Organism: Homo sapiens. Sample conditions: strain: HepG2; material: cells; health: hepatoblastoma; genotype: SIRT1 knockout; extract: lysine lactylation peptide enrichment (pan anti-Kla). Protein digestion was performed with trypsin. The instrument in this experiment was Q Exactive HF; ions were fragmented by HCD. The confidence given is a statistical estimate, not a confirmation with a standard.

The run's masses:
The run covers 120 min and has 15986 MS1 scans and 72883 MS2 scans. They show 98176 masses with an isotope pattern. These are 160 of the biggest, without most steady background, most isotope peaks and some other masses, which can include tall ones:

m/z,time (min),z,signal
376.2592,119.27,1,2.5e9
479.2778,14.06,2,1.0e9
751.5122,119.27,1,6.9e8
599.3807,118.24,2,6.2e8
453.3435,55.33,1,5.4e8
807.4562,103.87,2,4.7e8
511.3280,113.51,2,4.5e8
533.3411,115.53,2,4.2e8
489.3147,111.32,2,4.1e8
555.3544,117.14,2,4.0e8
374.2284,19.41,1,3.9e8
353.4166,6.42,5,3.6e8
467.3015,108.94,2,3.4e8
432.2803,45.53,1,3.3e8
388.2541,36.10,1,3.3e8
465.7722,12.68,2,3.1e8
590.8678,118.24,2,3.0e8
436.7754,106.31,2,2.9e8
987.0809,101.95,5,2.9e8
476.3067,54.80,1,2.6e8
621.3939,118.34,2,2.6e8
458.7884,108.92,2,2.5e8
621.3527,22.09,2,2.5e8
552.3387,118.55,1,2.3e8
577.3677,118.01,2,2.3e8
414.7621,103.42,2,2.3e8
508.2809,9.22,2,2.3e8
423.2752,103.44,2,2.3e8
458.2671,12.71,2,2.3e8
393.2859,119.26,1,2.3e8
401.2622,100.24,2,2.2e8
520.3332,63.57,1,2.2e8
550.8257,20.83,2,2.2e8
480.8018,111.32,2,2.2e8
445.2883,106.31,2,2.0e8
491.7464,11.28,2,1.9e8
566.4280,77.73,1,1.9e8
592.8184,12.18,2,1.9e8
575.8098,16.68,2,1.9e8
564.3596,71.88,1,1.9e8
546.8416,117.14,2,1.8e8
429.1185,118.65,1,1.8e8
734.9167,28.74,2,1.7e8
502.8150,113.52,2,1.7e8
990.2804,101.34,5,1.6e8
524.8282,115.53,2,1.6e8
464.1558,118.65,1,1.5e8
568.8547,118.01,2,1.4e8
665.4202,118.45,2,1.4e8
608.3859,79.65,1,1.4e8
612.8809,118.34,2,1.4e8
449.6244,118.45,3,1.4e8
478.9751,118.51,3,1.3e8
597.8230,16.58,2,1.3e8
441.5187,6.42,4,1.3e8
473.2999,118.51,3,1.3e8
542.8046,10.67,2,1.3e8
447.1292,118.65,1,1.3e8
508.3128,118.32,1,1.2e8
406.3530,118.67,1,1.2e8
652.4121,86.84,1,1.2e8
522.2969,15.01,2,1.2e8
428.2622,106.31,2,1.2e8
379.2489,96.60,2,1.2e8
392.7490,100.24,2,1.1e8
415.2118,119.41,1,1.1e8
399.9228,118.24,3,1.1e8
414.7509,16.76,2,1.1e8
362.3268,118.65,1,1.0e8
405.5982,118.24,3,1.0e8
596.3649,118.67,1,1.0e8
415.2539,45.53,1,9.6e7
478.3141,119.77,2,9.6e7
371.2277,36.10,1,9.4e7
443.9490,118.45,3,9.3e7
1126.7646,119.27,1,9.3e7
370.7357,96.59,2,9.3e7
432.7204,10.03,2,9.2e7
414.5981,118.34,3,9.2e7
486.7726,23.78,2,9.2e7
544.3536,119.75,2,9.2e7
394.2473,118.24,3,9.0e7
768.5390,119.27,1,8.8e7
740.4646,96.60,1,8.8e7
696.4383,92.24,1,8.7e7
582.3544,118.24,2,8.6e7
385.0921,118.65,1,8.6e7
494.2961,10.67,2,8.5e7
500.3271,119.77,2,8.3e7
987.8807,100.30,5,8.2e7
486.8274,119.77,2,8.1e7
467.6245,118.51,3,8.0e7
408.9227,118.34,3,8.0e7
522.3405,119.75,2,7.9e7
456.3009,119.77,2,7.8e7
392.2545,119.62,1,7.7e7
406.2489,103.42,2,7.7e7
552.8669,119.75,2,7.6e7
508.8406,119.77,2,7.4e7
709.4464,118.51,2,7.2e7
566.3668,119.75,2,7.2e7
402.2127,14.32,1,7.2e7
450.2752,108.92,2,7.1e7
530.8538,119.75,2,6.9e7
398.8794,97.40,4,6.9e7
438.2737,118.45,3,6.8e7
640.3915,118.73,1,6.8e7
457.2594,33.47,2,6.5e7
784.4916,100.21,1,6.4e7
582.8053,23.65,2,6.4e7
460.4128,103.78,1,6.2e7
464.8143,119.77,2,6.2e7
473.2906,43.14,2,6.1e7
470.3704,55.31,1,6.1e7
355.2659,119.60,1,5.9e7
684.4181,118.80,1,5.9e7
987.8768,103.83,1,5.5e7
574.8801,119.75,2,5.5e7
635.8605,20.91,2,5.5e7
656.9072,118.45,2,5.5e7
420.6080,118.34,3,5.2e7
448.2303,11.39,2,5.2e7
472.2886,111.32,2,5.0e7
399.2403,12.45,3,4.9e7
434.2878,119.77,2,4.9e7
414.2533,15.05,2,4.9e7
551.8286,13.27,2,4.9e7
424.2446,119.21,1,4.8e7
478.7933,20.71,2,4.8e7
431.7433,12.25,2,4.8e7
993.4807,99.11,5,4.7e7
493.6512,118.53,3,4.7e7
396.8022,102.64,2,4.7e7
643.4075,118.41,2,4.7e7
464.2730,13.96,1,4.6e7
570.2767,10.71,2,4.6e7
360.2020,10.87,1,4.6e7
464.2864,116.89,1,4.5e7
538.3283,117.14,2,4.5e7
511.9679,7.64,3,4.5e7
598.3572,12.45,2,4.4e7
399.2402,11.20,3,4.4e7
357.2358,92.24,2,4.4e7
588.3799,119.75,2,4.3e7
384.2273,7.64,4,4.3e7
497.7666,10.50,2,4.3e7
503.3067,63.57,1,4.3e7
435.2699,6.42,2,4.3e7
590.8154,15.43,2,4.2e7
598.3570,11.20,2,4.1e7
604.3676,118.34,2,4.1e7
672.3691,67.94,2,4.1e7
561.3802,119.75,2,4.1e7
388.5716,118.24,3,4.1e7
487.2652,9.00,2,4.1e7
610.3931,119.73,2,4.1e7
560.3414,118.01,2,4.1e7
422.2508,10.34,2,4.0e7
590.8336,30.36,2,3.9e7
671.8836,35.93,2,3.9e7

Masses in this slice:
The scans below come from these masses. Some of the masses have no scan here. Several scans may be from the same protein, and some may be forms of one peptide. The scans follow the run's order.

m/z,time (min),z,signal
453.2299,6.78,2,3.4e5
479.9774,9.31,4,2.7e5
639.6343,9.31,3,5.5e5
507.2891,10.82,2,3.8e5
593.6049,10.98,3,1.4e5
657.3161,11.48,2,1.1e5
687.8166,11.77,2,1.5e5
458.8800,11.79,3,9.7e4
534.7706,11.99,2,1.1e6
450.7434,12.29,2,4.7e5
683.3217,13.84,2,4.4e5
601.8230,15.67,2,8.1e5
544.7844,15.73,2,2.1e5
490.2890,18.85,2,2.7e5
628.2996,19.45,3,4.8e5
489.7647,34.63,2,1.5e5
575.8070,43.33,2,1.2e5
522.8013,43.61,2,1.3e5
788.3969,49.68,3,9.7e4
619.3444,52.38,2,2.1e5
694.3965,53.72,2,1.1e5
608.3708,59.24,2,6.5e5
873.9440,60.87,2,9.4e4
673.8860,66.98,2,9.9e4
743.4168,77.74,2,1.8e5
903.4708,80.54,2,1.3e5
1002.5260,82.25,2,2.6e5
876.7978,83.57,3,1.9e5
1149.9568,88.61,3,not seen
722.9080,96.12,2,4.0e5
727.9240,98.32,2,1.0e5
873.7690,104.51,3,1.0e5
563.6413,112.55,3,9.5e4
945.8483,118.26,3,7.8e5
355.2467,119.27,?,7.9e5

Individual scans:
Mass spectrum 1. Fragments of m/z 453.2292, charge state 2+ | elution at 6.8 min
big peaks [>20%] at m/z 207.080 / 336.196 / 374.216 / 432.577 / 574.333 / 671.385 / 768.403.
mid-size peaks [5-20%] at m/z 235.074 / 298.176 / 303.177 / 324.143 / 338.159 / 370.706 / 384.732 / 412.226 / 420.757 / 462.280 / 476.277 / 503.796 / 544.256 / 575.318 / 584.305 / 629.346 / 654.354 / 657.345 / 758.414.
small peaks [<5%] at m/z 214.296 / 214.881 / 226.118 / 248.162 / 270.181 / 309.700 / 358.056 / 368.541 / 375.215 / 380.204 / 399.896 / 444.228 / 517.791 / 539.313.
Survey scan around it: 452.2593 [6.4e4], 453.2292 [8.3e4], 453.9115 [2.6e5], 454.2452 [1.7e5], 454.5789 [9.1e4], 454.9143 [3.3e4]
Interpreted peaks:
303.177	y2
374.216	y3
574.333	y4
671.385	y5
336.196	y5++
758.414	y6
235.074	b2
654.354	y5-NH3
370.706	y6-H2O++
207.080	a2
444.228	prec-H2O++
270.181	int. PK(+72.02)-CO
298.176	int. PK(+72.02)
Best hit: M(+15.99)SPK(+72.02)AQR
Match probability: 0.90

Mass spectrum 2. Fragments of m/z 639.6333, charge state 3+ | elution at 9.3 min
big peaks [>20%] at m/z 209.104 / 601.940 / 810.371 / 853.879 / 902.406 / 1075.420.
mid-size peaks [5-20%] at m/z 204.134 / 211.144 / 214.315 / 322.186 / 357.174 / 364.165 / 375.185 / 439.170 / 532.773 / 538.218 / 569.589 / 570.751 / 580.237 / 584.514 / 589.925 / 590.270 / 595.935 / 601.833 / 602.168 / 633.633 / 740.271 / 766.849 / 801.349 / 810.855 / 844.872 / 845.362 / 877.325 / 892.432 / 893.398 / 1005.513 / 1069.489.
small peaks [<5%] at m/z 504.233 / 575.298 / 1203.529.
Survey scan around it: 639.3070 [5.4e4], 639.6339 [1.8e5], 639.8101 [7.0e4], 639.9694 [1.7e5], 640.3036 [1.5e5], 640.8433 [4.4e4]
Interpreted peaks:
204.134	y2
364.165	y3
580.237	y5
740.271	y6
877.325	y7
439.170	y7++
1075.420	y9
538.218	y9++
1203.529	y10
766.849	y12++
810.371	y13++
853.879	y14++
569.589	y14+++
902.406	y15++
601.940	y15+++
211.144	b2
801.349	y13-H2O++
844.872	y14-H2O++
845.362	y14-NH3++
893.398	y15-H2O++
633.633	prec-H2O+++
375.185	int. SSK(+72.02)
504.233	int. SSK(+72.02)E
Best hit: LPSSK(+72.02)EKPTHC(+57.02)SEC(+57.02)GK
Match probability: 0.85
Next best: something else [0.15]

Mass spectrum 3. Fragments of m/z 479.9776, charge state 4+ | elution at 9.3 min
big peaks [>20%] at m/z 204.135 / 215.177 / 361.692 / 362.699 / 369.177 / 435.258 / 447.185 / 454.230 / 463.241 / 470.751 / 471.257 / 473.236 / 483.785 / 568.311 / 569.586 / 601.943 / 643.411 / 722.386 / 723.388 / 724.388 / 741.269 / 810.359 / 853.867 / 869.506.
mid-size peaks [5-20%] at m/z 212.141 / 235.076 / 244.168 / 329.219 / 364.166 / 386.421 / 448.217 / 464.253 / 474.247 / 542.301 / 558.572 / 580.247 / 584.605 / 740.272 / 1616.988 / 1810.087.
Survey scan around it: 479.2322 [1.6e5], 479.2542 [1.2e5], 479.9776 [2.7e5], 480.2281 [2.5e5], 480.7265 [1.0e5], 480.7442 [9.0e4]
Interpreted peaks:
204.135	y2
364.166	y3
580.247	y5
740.272	y6
810.359	y13++
853.867	y14++
569.586	y14+++
601.943	y15+++
Best hit: LPSSK(+72.02)EKPTHC(+57.02)SEC(+57.02)GK
Match probability: 0.25
Next best: LPSSKEK(+72.02)PTHC(+57.02)SEC(+57.02)GK [0.10]; something else [0.65]
Positional isomers that this scan does not fully resolve.

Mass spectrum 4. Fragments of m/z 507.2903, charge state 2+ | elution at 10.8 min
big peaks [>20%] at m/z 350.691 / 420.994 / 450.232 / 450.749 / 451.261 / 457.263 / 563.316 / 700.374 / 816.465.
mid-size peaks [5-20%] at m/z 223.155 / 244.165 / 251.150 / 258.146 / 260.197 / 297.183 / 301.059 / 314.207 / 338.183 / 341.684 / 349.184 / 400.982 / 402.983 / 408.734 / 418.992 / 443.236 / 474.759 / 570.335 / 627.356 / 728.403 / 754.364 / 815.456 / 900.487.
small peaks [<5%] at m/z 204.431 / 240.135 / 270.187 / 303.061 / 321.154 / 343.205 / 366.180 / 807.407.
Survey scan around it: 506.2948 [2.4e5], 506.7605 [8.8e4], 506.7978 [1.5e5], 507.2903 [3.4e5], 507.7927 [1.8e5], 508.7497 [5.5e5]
Interpreted peaks:
349.184	y3
450.232	y4
563.316	y5
700.374	y6
350.691	y6++
900.487	y7
450.749	y7++
314.207	b2
451.261	b3
341.684	y6-H2O++
297.183	b2-NH3
223.155	int. HL-CO
251.150	int. HL
338.183	int. K(+72.02)H
Best hit: IK(+72.02)HLTSSR
Match probability: 0.90

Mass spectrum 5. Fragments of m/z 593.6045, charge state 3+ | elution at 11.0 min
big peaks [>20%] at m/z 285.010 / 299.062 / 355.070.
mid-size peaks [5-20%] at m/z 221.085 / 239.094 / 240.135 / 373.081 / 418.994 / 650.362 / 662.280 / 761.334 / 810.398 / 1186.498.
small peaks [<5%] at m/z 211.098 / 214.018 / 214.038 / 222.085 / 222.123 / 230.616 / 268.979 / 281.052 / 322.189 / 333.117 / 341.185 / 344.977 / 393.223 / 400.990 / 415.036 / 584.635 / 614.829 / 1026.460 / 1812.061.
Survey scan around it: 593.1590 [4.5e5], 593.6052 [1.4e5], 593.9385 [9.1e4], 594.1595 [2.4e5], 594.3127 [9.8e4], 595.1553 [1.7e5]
Interpreted peaks:
322.189	y2
393.223	y3
650.362	y5
810.398	y6
1026.460	y8
1186.498	y9
662.280	y10++
761.334	y12++
240.135	b2-H2O
Best hit: EKPTHC(+57.02)SEC(+57.02)GK(+72.02)AFR
Match probability: 0.85
Next best: something else [0.15]

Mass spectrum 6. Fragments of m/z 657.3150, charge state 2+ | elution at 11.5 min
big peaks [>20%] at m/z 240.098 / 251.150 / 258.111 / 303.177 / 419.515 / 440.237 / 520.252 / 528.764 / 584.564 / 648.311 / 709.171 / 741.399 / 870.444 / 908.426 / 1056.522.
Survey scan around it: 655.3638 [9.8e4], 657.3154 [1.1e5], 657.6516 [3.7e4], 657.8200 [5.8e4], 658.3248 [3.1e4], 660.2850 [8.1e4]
Interpreted peaks:
303.177	y2
440.237	y3
741.399	y5
870.444	y6
1056.522	y7
528.764	y7++
258.111	b2
520.252	y7-NH3++
240.098	b2-H2O
648.311	prec-H2O++
Best hit: EQWETK(+72.02)HQR
Match probability: 0.85
Next best: something else [0.15]

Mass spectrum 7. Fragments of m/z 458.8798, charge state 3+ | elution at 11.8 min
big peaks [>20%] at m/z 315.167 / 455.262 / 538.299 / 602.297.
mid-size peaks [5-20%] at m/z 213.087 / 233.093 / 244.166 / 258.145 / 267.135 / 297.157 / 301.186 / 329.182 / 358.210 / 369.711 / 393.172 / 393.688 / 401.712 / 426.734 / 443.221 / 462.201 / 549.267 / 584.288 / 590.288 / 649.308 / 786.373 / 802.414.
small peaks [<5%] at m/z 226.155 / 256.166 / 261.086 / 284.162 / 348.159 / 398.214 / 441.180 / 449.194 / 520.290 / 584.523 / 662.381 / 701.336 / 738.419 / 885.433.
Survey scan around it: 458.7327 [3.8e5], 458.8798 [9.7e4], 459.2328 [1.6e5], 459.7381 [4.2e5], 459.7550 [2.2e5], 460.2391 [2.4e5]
Interpreted peaks:
449.194	y3
649.308	y4
786.373	y5
393.688	y5++
885.433	y6
443.221	y6++
549.267	y8++
261.086	b2-NH3
Best hit: YNPDVHK(+72.02)NC(+57.02)R
Match probability: 0.40
Next best: something else [0.60]

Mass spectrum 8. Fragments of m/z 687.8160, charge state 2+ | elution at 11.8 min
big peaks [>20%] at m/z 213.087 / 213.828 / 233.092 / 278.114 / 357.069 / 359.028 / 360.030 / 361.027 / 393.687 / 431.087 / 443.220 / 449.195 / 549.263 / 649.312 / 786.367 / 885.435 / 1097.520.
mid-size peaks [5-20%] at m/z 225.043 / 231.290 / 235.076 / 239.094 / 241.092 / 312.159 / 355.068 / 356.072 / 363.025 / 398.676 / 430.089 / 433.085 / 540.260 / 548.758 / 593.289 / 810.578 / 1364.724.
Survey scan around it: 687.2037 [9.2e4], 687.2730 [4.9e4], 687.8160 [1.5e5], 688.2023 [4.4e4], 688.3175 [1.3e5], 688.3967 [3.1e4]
Interpreted peaks:
449.195	y3
649.312	y4
786.367	y5
393.687	y5++
885.435	y6
443.220	y6++
1097.520	y8
549.263	y8++
278.114	b2
540.260	y8-H2O++
213.087	int. PD
Best hit: YNPDVHK(+72.02)NC(+57.02)R
Match probability: 0.90

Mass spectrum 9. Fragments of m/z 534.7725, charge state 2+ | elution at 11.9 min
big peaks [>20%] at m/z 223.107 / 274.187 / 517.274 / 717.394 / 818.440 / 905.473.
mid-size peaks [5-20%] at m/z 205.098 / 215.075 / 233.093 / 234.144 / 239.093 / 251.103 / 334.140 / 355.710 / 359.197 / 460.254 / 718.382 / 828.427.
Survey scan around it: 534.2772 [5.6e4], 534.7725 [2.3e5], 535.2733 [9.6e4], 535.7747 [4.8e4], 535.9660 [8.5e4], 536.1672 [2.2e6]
Interpreted peaks:
274.187	y2
460.254	y4
517.274	y5
717.394	y6
359.197	y6++
818.440	y7
905.473	y8
251.103	b2
233.093	b2-H2O
334.140	b3-H2O
223.107	a2
Best hit: YSTK(+72.02)GGEVR
Match probability: 0.90

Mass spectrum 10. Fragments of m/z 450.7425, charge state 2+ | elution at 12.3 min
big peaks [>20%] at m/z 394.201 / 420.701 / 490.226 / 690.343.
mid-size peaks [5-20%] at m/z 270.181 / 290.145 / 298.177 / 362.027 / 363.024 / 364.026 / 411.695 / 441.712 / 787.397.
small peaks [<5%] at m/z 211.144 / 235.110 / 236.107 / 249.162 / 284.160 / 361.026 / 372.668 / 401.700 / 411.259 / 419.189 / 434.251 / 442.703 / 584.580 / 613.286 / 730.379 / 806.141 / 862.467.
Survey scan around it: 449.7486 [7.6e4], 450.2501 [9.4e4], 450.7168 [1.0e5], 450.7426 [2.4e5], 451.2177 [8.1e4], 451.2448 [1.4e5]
Interpreted peaks:
290.145	y2
419.189	y3
490.226	y4
690.343	y5
787.397	y6
394.201	y6++
211.144	b2
411.259	b3
270.181	int. PK(+72.02)-CO
298.177	int. PK(+72.02)
613.286	int. PK(+72.02)AED
Best hit: LPK(+72.02)AEDR
Match probability: 0.90

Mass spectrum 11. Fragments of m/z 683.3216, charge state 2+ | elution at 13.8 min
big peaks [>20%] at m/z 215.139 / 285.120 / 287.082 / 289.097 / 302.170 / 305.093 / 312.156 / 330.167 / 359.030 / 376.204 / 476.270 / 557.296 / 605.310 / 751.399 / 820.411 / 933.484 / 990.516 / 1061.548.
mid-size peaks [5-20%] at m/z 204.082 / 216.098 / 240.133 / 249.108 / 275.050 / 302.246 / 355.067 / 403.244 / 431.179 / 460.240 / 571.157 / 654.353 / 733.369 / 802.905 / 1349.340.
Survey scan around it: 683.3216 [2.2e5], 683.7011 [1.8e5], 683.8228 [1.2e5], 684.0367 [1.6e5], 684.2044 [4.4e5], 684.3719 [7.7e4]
Interpreted peaks:
476.270	y3
605.310	y4
733.369	y5
820.411	y6
933.484	y7
990.516	y8
1061.548	y9
305.093	b3
287.082	b3-H2O
216.098	int. SQ
289.097	int. C(+57.02)AG
302.170	int. EK(+72.02)-CO
312.156	int. EK(+72.02)-H2O
330.167	int. EK(+72.02)
Best hit: GSC(+57.02)AGLSQEK(+72.02)EK
Match probability: 0.80
Next best: GSC(+57.02)AGLSQEKEK(+72.02) [0.10]; something else [0.10]
Positional isomers that this scan does not fully resolve.

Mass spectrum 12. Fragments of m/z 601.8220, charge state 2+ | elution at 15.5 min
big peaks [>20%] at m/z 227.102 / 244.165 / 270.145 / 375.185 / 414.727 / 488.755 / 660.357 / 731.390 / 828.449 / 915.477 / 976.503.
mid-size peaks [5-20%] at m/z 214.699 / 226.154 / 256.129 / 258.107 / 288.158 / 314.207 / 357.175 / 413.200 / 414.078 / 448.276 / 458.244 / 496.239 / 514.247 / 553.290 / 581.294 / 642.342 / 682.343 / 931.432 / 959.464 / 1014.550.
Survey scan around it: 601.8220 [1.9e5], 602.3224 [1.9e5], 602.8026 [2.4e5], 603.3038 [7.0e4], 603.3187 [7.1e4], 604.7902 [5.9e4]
Interpreted peaks:
448.276	y3
660.357	y5
731.390	y6
828.449	y7
414.727	y7++
915.477	y8
458.244	y8++
1014.550	y9
288.158	b3
375.185	b4
642.342	y5-H2O
270.145	b3-H2O
357.175	b4-H2O
256.129	int. SPA
514.247	int. PDK(+72.02)T
581.294	int. PAPDK(+72.02)
682.343	int. PAPDK(+72.02)T
Best hit: TSVSPAPDK(+72.02)TK
Match probability: 0.85
Next best: something else [0.15]

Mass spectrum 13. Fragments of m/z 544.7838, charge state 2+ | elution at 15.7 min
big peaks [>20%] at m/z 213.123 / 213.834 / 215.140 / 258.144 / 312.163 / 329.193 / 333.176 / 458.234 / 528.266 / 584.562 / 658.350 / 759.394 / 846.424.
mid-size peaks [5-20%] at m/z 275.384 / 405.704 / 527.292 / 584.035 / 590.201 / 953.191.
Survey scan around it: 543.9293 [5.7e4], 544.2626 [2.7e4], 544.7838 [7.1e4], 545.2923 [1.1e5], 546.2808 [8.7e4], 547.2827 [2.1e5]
Interpreted peaks:
329.193	y3
458.234	y4
658.350	y5
759.394	y6
846.424	y7
312.163	y3-NH3
215.140	a2
528.266	int. TK(+72.02)EP
Best hit: ELSTK(+72.02)EPGR
Match probability: 0.90

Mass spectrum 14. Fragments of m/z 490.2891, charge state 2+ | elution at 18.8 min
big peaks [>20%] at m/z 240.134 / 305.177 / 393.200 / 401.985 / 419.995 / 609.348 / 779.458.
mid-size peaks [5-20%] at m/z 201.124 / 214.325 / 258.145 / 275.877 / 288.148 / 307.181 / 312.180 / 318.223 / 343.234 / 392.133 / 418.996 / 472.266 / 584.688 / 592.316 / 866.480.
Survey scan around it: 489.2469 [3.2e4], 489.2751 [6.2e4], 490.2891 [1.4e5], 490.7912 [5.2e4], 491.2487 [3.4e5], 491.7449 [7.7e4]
Interpreted peaks:
312.180	y2
609.348	y4
305.177	y4++
779.458	y6
866.480	y7
201.124	b2
258.145	b3
592.316	y4-NH3
240.134	b3-H2O
Best hit: LSGLPK(+72.02)HR
Match probability: 0.75
Next best: something else [0.25]

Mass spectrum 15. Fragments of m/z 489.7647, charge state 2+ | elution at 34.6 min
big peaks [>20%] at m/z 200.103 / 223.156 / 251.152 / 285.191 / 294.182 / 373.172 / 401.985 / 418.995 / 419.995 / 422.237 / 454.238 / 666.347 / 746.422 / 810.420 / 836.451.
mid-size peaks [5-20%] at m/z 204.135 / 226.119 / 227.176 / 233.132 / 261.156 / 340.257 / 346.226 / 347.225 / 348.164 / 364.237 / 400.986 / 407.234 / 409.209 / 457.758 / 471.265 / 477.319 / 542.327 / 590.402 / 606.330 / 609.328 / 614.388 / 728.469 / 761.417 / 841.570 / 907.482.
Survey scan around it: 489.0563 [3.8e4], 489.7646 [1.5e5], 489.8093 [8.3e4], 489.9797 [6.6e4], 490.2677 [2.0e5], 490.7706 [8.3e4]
Interpreted peaks:
294.182	y2
409.209	y3
609.328	y4
666.347	y5
836.451	y7
907.482	y8
200.103	b3
761.417	y6-H2O
373.172	int. GK(+72.02)D
Best hit: AAGIGK(+72.02)DFK
Match probability: 0.90

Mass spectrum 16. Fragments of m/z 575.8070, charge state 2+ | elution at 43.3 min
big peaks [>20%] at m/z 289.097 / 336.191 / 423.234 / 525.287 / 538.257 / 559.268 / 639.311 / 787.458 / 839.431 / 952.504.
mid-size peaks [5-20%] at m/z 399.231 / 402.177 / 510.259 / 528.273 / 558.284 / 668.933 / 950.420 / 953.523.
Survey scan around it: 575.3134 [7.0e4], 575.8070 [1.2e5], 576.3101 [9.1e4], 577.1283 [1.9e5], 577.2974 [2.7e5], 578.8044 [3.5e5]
Interpreted peaks:
423.234	y3
538.257	y4
639.311	y5
839.431	y6
952.504	y7
525.287	y8++
Best hit: TPLK(+72.02)TDTFR
Match probability: 0.90

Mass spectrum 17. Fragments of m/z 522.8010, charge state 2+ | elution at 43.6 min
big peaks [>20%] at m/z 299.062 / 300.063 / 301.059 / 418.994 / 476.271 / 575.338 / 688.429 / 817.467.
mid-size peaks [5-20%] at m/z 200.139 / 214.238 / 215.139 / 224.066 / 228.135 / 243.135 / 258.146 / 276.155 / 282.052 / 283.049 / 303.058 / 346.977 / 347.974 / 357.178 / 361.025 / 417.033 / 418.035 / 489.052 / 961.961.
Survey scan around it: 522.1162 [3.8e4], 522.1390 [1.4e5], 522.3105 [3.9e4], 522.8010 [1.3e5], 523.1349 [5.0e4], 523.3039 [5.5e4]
Interpreted peaks:
276.155	y2
476.271	y3
575.338	y4
688.429	y5
817.467	y6
228.135	b3
357.178	b4
258.146	y2-H2O
200.139	a3
Best hit: GGIEIVK(+72.02)EK
Match probability: 0.75
Next best: something else [0.25]

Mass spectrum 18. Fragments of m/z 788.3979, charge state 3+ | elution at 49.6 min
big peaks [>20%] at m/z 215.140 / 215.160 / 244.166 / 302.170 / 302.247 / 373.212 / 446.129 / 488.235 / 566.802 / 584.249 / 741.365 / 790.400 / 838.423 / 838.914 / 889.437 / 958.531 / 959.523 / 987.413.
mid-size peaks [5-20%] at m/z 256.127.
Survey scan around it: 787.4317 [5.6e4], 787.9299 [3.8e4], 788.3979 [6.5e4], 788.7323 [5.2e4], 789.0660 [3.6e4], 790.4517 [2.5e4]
Interpreted peaks:
244.166	y2
741.365	y14++
838.423	y16++
302.170	b2
373.212	b3
488.235	b4
Best hit: TK(+72.02)ADVTPPPDGSTTHNLEVSPK
Match probability: 0.40
Next best: something else [0.60]

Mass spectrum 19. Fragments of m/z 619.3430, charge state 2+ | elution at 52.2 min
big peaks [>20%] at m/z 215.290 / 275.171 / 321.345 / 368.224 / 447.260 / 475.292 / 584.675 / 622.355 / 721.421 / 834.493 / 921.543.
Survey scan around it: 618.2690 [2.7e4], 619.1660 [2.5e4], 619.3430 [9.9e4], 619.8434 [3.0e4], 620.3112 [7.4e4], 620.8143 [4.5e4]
Interpreted peaks:
275.171	y2
475.292	y3
622.355	y4
721.421	y5
834.493	y6
921.543	y7
447.260	int. VFK(+72.02)
Best hit: GSATSLVFK(+72.02)QK
Match probability: 0.85
Next best: something else [0.15]

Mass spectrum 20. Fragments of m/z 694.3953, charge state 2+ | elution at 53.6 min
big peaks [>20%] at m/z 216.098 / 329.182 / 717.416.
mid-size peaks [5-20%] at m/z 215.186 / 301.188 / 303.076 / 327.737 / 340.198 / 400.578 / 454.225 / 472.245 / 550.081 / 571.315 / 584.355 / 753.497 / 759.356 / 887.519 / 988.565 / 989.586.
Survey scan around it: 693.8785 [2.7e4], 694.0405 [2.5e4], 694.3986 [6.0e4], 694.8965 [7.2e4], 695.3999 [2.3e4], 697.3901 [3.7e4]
Interpreted peaks:
717.416	y6
887.519	y8
988.565	y9
216.098	b2
329.182	b3
301.188	a3
Best hit: TNLATGIPSSK(+72.02)VK
Match probability: 0.35
Next best: something else [0.65]

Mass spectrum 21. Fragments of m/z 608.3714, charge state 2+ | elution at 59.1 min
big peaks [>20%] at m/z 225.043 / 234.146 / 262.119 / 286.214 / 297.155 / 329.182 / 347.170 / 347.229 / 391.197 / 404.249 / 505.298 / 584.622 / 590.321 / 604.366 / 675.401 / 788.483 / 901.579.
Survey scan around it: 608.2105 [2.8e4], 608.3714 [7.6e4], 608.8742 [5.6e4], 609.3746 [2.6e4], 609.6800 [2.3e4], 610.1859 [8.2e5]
Interpreted peaks:
347.229	y2
404.249	y3
505.298	y4
604.366	y5
675.401	y6
788.483	y7
901.579	y8
297.155	b3-H2O
329.182	int. SQL
Best hit: VSQLLAVTGK(+72.02)K
Match probability: 0.80
Next best: VSQLLAVTGKK(+72.02) [0.10]
Positional isomers that this scan does not fully resolve.

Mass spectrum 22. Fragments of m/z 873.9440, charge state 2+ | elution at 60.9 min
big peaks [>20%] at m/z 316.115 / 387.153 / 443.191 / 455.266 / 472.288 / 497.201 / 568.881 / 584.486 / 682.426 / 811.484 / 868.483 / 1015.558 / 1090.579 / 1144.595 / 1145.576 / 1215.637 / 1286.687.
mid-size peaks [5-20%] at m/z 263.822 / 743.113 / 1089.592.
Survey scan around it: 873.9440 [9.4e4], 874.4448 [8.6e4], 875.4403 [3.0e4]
Interpreted peaks:
472.288	y3
682.426	y5
868.483	y7
1015.558	y8
1144.595	y9
1215.637	y10
1286.687	y11
455.266	y3-NH3
443.191	b5-H2O
Best hit: SASNTAAEFGEPLPK(+72.02)R
Match probability: 0.40
Next best: something else [0.60]

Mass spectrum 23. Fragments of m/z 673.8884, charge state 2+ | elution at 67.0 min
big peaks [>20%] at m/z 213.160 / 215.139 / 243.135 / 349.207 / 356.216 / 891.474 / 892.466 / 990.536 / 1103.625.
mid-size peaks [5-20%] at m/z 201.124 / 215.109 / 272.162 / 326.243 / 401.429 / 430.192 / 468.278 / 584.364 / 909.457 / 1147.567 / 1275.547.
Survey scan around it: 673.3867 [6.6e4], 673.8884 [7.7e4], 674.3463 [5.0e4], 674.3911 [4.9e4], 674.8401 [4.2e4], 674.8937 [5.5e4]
Interpreted peaks:
349.207	y3
891.474	y7
990.536	y8
1103.625	y9
243.135	b2
356.216	b3
215.139	a2
213.160	int. LV
430.192	int. DNK(+72.02)
Best hit: LELVDNK(+72.02)ITTK isolated at M+1
Match probability: 0.40
Next best: something else [0.60]

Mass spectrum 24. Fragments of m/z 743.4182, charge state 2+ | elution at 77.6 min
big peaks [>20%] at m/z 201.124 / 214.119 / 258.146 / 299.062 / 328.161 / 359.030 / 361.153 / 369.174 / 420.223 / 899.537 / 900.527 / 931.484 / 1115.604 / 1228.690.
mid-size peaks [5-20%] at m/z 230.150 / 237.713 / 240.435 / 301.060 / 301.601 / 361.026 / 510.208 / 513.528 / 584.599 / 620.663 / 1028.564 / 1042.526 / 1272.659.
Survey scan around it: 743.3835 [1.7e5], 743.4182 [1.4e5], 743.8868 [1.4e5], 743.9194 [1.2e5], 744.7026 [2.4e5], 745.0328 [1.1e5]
Interpreted peaks:
899.537	y7
1028.564	y8
1115.604	y9
1228.690	y10
258.146	b3
230.150	a3
Best hit: SGIISEPLNK(+72.02)SLR
Match probability: 0.35
Next best: something else [0.65]

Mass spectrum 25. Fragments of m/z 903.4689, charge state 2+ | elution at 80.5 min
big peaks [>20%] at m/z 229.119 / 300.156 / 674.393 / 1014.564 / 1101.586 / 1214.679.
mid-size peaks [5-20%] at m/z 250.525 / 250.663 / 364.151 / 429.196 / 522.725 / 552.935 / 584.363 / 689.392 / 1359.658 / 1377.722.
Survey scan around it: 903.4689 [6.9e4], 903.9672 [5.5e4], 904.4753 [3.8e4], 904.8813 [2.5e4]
Interpreted peaks:
689.392	y5
1014.564	y8
1101.586	y9
1214.679	y10
1377.722	y11
229.119	b2
300.156	b3
429.196	b4
364.151	int. AEY
Best hit: VEAEYLSPLDK(+72.02)SQVR
Match probability: 0.85
Next best: something else [0.15]

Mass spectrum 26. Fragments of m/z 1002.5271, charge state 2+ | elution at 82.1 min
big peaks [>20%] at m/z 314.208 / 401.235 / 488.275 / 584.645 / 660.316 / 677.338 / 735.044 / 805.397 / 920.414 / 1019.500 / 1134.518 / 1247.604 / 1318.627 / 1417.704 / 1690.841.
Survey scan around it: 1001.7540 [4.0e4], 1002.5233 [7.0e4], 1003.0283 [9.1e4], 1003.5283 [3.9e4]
Interpreted peaks:
677.338	y6
805.397	y7
920.414	y8
1019.500	y9
1134.518	y10
1247.604	y11
1318.627	y12
1417.704	y13
1690.841	y16
314.208	b2
401.235	b3
488.275	b4
660.316	y6-NH3
Best hit: LK(+72.02)SSVVALDVDQPGANYR
Match probability: 0.90

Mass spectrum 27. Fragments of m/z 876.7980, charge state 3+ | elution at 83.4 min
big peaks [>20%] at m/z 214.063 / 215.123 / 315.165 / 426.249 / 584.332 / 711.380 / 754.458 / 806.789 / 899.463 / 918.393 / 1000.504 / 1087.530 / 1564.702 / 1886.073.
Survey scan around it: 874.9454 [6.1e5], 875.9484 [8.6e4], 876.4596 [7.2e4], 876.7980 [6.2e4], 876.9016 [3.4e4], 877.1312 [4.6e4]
Interpreted peaks:
426.249	y4
711.380	y7
899.463	y9
1000.504	y10
1087.530	y11
315.165	int. NK(+72.02)
Best hit: EFNPTKPLLSVNK(+72.02)STSTPTSPGPR isolated at M+1
Match probability: 0.35
Next best: something else [0.65]

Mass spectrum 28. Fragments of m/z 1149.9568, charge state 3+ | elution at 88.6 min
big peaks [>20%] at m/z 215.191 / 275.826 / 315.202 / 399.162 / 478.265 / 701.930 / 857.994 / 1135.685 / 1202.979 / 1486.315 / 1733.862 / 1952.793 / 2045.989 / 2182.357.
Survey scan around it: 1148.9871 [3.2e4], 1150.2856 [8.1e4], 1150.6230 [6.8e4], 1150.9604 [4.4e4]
Interpreted peaks:
315.202	y3
478.265	y4
1733.862	y17
2045.989	y20
1135.685	b9
701.930	b12++
857.994	b15++
Best hit: RPETKLK(+72.02)PLPVAPSQPTLGSSNINGSIDYPAK
Match probability: 0.20
Next best: RPETK(+72.02)LKPLPVAPSQPTLGSSNINGSIDYPAK [0.15]; something else [0.65]
Positional isomers that this scan does not fully resolve.

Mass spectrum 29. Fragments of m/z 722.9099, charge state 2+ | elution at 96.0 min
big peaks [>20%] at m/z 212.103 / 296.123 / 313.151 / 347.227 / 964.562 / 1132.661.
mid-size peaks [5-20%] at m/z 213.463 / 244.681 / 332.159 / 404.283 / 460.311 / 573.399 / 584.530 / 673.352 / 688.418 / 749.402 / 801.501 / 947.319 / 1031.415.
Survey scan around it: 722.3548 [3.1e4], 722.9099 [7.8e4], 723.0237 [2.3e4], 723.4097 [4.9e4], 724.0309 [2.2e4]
Interpreted peaks:
347.227	y2
460.311	y3
573.399	y4
688.418	y5
801.501	y6
964.562	y7
1132.661	y9
212.103	b2
313.151	b3
296.123	b3-NH3
332.159	int. PAY
673.352	int. PAYLDL
Best hit: NPTPAYLDLLK(+72.02)K
Match probability: 0.90

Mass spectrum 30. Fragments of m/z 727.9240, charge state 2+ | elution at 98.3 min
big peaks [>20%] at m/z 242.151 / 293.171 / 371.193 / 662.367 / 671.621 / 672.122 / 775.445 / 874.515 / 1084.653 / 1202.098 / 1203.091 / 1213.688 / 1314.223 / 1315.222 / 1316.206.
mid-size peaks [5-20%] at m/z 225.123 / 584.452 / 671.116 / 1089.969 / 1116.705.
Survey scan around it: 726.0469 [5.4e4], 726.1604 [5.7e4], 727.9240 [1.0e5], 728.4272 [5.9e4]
Interpreted peaks:
662.367	y4
775.445	y5
874.515	y6
1084.653	y8
1213.688	y9
242.151	b2
371.193	b3
225.123	b2-NH3
Best hit: LQEPIVLTK(+72.02)WR
Match probability: 0.85
Next best: something else [0.15]

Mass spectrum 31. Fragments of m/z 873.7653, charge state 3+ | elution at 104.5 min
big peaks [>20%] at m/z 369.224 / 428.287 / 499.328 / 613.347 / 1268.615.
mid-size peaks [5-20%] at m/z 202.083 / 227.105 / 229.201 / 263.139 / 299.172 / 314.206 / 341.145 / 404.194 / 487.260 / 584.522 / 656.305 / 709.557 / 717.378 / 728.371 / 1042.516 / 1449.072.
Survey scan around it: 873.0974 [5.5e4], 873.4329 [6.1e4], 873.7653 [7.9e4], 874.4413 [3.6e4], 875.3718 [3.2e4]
Interpreted peaks:
369.224	y3
613.347	y5
728.371	y6
1042.516	y9
1268.615	y11
404.194	b4
341.145	int. PEN
Best hit: FGAQFK(+72.02)LQ(+0.98)PSSSPENSLDPFPPR
Match probability: 0.25
Next best: FGAQFK(+72.02)LQPSSSPENSLDPFPPR isolated at M+1 [0.05]; something else [0.70]
The extra dalton could be deamidation or an isotope peak.

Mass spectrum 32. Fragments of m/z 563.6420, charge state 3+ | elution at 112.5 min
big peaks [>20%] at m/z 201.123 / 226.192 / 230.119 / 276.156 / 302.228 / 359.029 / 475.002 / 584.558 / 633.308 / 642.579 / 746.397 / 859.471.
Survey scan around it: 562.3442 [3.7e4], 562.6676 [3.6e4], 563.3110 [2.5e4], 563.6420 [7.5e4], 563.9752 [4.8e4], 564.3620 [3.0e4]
Interpreted peaks:
276.156	y2
633.308	y5
746.397	y6
859.471	y7
Best hit: TK(+72.02)LDDLALLEDLEK isolated at M+1
Match probability: 0.40
Next best: something else [0.60]

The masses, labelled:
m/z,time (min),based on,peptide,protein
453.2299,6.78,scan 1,M(+15.99)SPK(+72.02)AQR,ATXN2L (or a close relative)
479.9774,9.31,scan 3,LPSSK(+72.02)EKPTHC(+57.02)SEC(+57.02)GK (only a guess),"ZNF217, if the peptide is right"
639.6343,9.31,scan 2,LPSSK(+72.02)EKPTHC(+57.02)SEC(+57.02)GK,ZNF217
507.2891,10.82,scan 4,IK(+72.02)HLTSSR,ZNF217
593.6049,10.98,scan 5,EKPTHC(+57.02)SEC(+57.02)GK(+72.02)AFR,ZNF217
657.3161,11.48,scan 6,EQWETK(+72.02)HQR,PARG
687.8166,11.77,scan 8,YNPDVHK(+72.02)NC(+57.02)R,ZNF217
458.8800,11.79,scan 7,YNPDVHK(+72.02)NC(+57.02)R (only a guess),"ZNF217, if the peptide is right"
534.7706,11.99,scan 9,YSTK(+72.02)GGEVR,PARG
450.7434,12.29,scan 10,LPK(+72.02)AEDR,PARG
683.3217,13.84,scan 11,GSC(+57.02)AGLSQEK(+72.02)EK (site uncertain),ZNF217
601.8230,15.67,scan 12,TSVSPAPDK(+72.02)TK,ZNF217
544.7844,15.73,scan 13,ELSTK(+72.02)EPGR,ATXN2L
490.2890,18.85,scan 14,LSGLPK(+72.02)HR (uncertain),"LDHB, if the peptide is right"
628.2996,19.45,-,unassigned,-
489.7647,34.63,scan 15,AAGIGK(+72.02)DFK,PRP4K
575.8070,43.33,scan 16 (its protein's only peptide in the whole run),TPLK(+72.02)TDTFR,TACC2 (rests on one peptide)
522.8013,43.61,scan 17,GGIEIVK(+72.02)EK (uncertain),"PRP4K, if the peptide is right"
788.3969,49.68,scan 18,TK(+72.02)ADVTPPPDGSTTHNLEVSPK (only a guess),"ZNF217, if the peptide is right"
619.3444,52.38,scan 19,GSATSLVFK(+72.02)QK,PARG
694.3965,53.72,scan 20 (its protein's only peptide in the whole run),TNLATGIPSSK(+72.02)VK (only a guess),"TMEM230, if the peptide is right (rests on one peptide)"
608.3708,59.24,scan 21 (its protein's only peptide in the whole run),VSQLLAVTGK(+72.02)K (site uncertain),CBFB (rests on one peptide)
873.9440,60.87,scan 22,SASNTAAEFGEPLPK(+72.02)R (only a guess),"ZNF217, if the peptide is right"
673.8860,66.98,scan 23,LELVDNK(+72.02)ITTK isolated at M+1 (only a guess),"PRP4K, if the peptide is right"
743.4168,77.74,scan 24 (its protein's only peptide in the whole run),SGIISEPLNK(+72.02)SLR (only a guess),"CXXC5, if the peptide is right (rests on one peptide)"
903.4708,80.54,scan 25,VEAEYLSPLDK(+72.02)SQVR,ZNF217
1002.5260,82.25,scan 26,LK(+72.02)SSVVALDVDQPGANYR,ZNF217
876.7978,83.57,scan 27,EFNPTKPLLSVNK(+72.02)STSTPTSPGPR isolated at M+1 (only a guess),"ATXN2L, if the peptide is right"
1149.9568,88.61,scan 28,RPETKLK(+72.02)PLPVAPSQPTLGSSNINGSIDYPAK (only a guess),"ZNF217, if the peptide is right"
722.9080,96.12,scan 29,NPTPAYLDLLK(+72.02)K,ZNF217
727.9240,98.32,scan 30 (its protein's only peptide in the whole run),LQEPIVLTK(+72.02)WR,ARHGAP12 (rests on one peptide)
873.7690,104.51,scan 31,FGAQFK(+72.02)LQ(+0.98)PSSSPENSLDPFPPR (only a guess),"ATXN2L, if the peptide is right"
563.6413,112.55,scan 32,TK(+72.02)LDDLALLEDLEK isolated at M+1 (only a guess),"PRP4K, if the peptide is right"
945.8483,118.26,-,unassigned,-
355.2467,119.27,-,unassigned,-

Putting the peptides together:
- Scans 1 and 13: 2 peptides of Ataxin-2-like protein (ATXN2L, Q8WWM7). These scans cover residues 408-414 and 508-516 of its 1075 residues. 1 of the peptides could also come from a close relative. Scans 27 and 31 may belong here too.
- Scans 2, 4, 5, 8, 11, 12, 25, 26 and 29: 9 peptides of Zinc finger protein 217 (ZNF217, O75362). These scans cover residues 100-114, 339-350, 367-385, 464-471, 617-628, 735-744, 845-855 and 920-937 of its 1048 residues. Scans 3, 7, 18, 22 and 28 may belong here too.
- Scans 6, 9, 10 and 19: 4 peptides of Poly(ADP-ribose) glycohydrolase (PARG, Q86W56). These scans cover residues 67-77, 357-365, 417-423 and 426-434 of its 976 residues.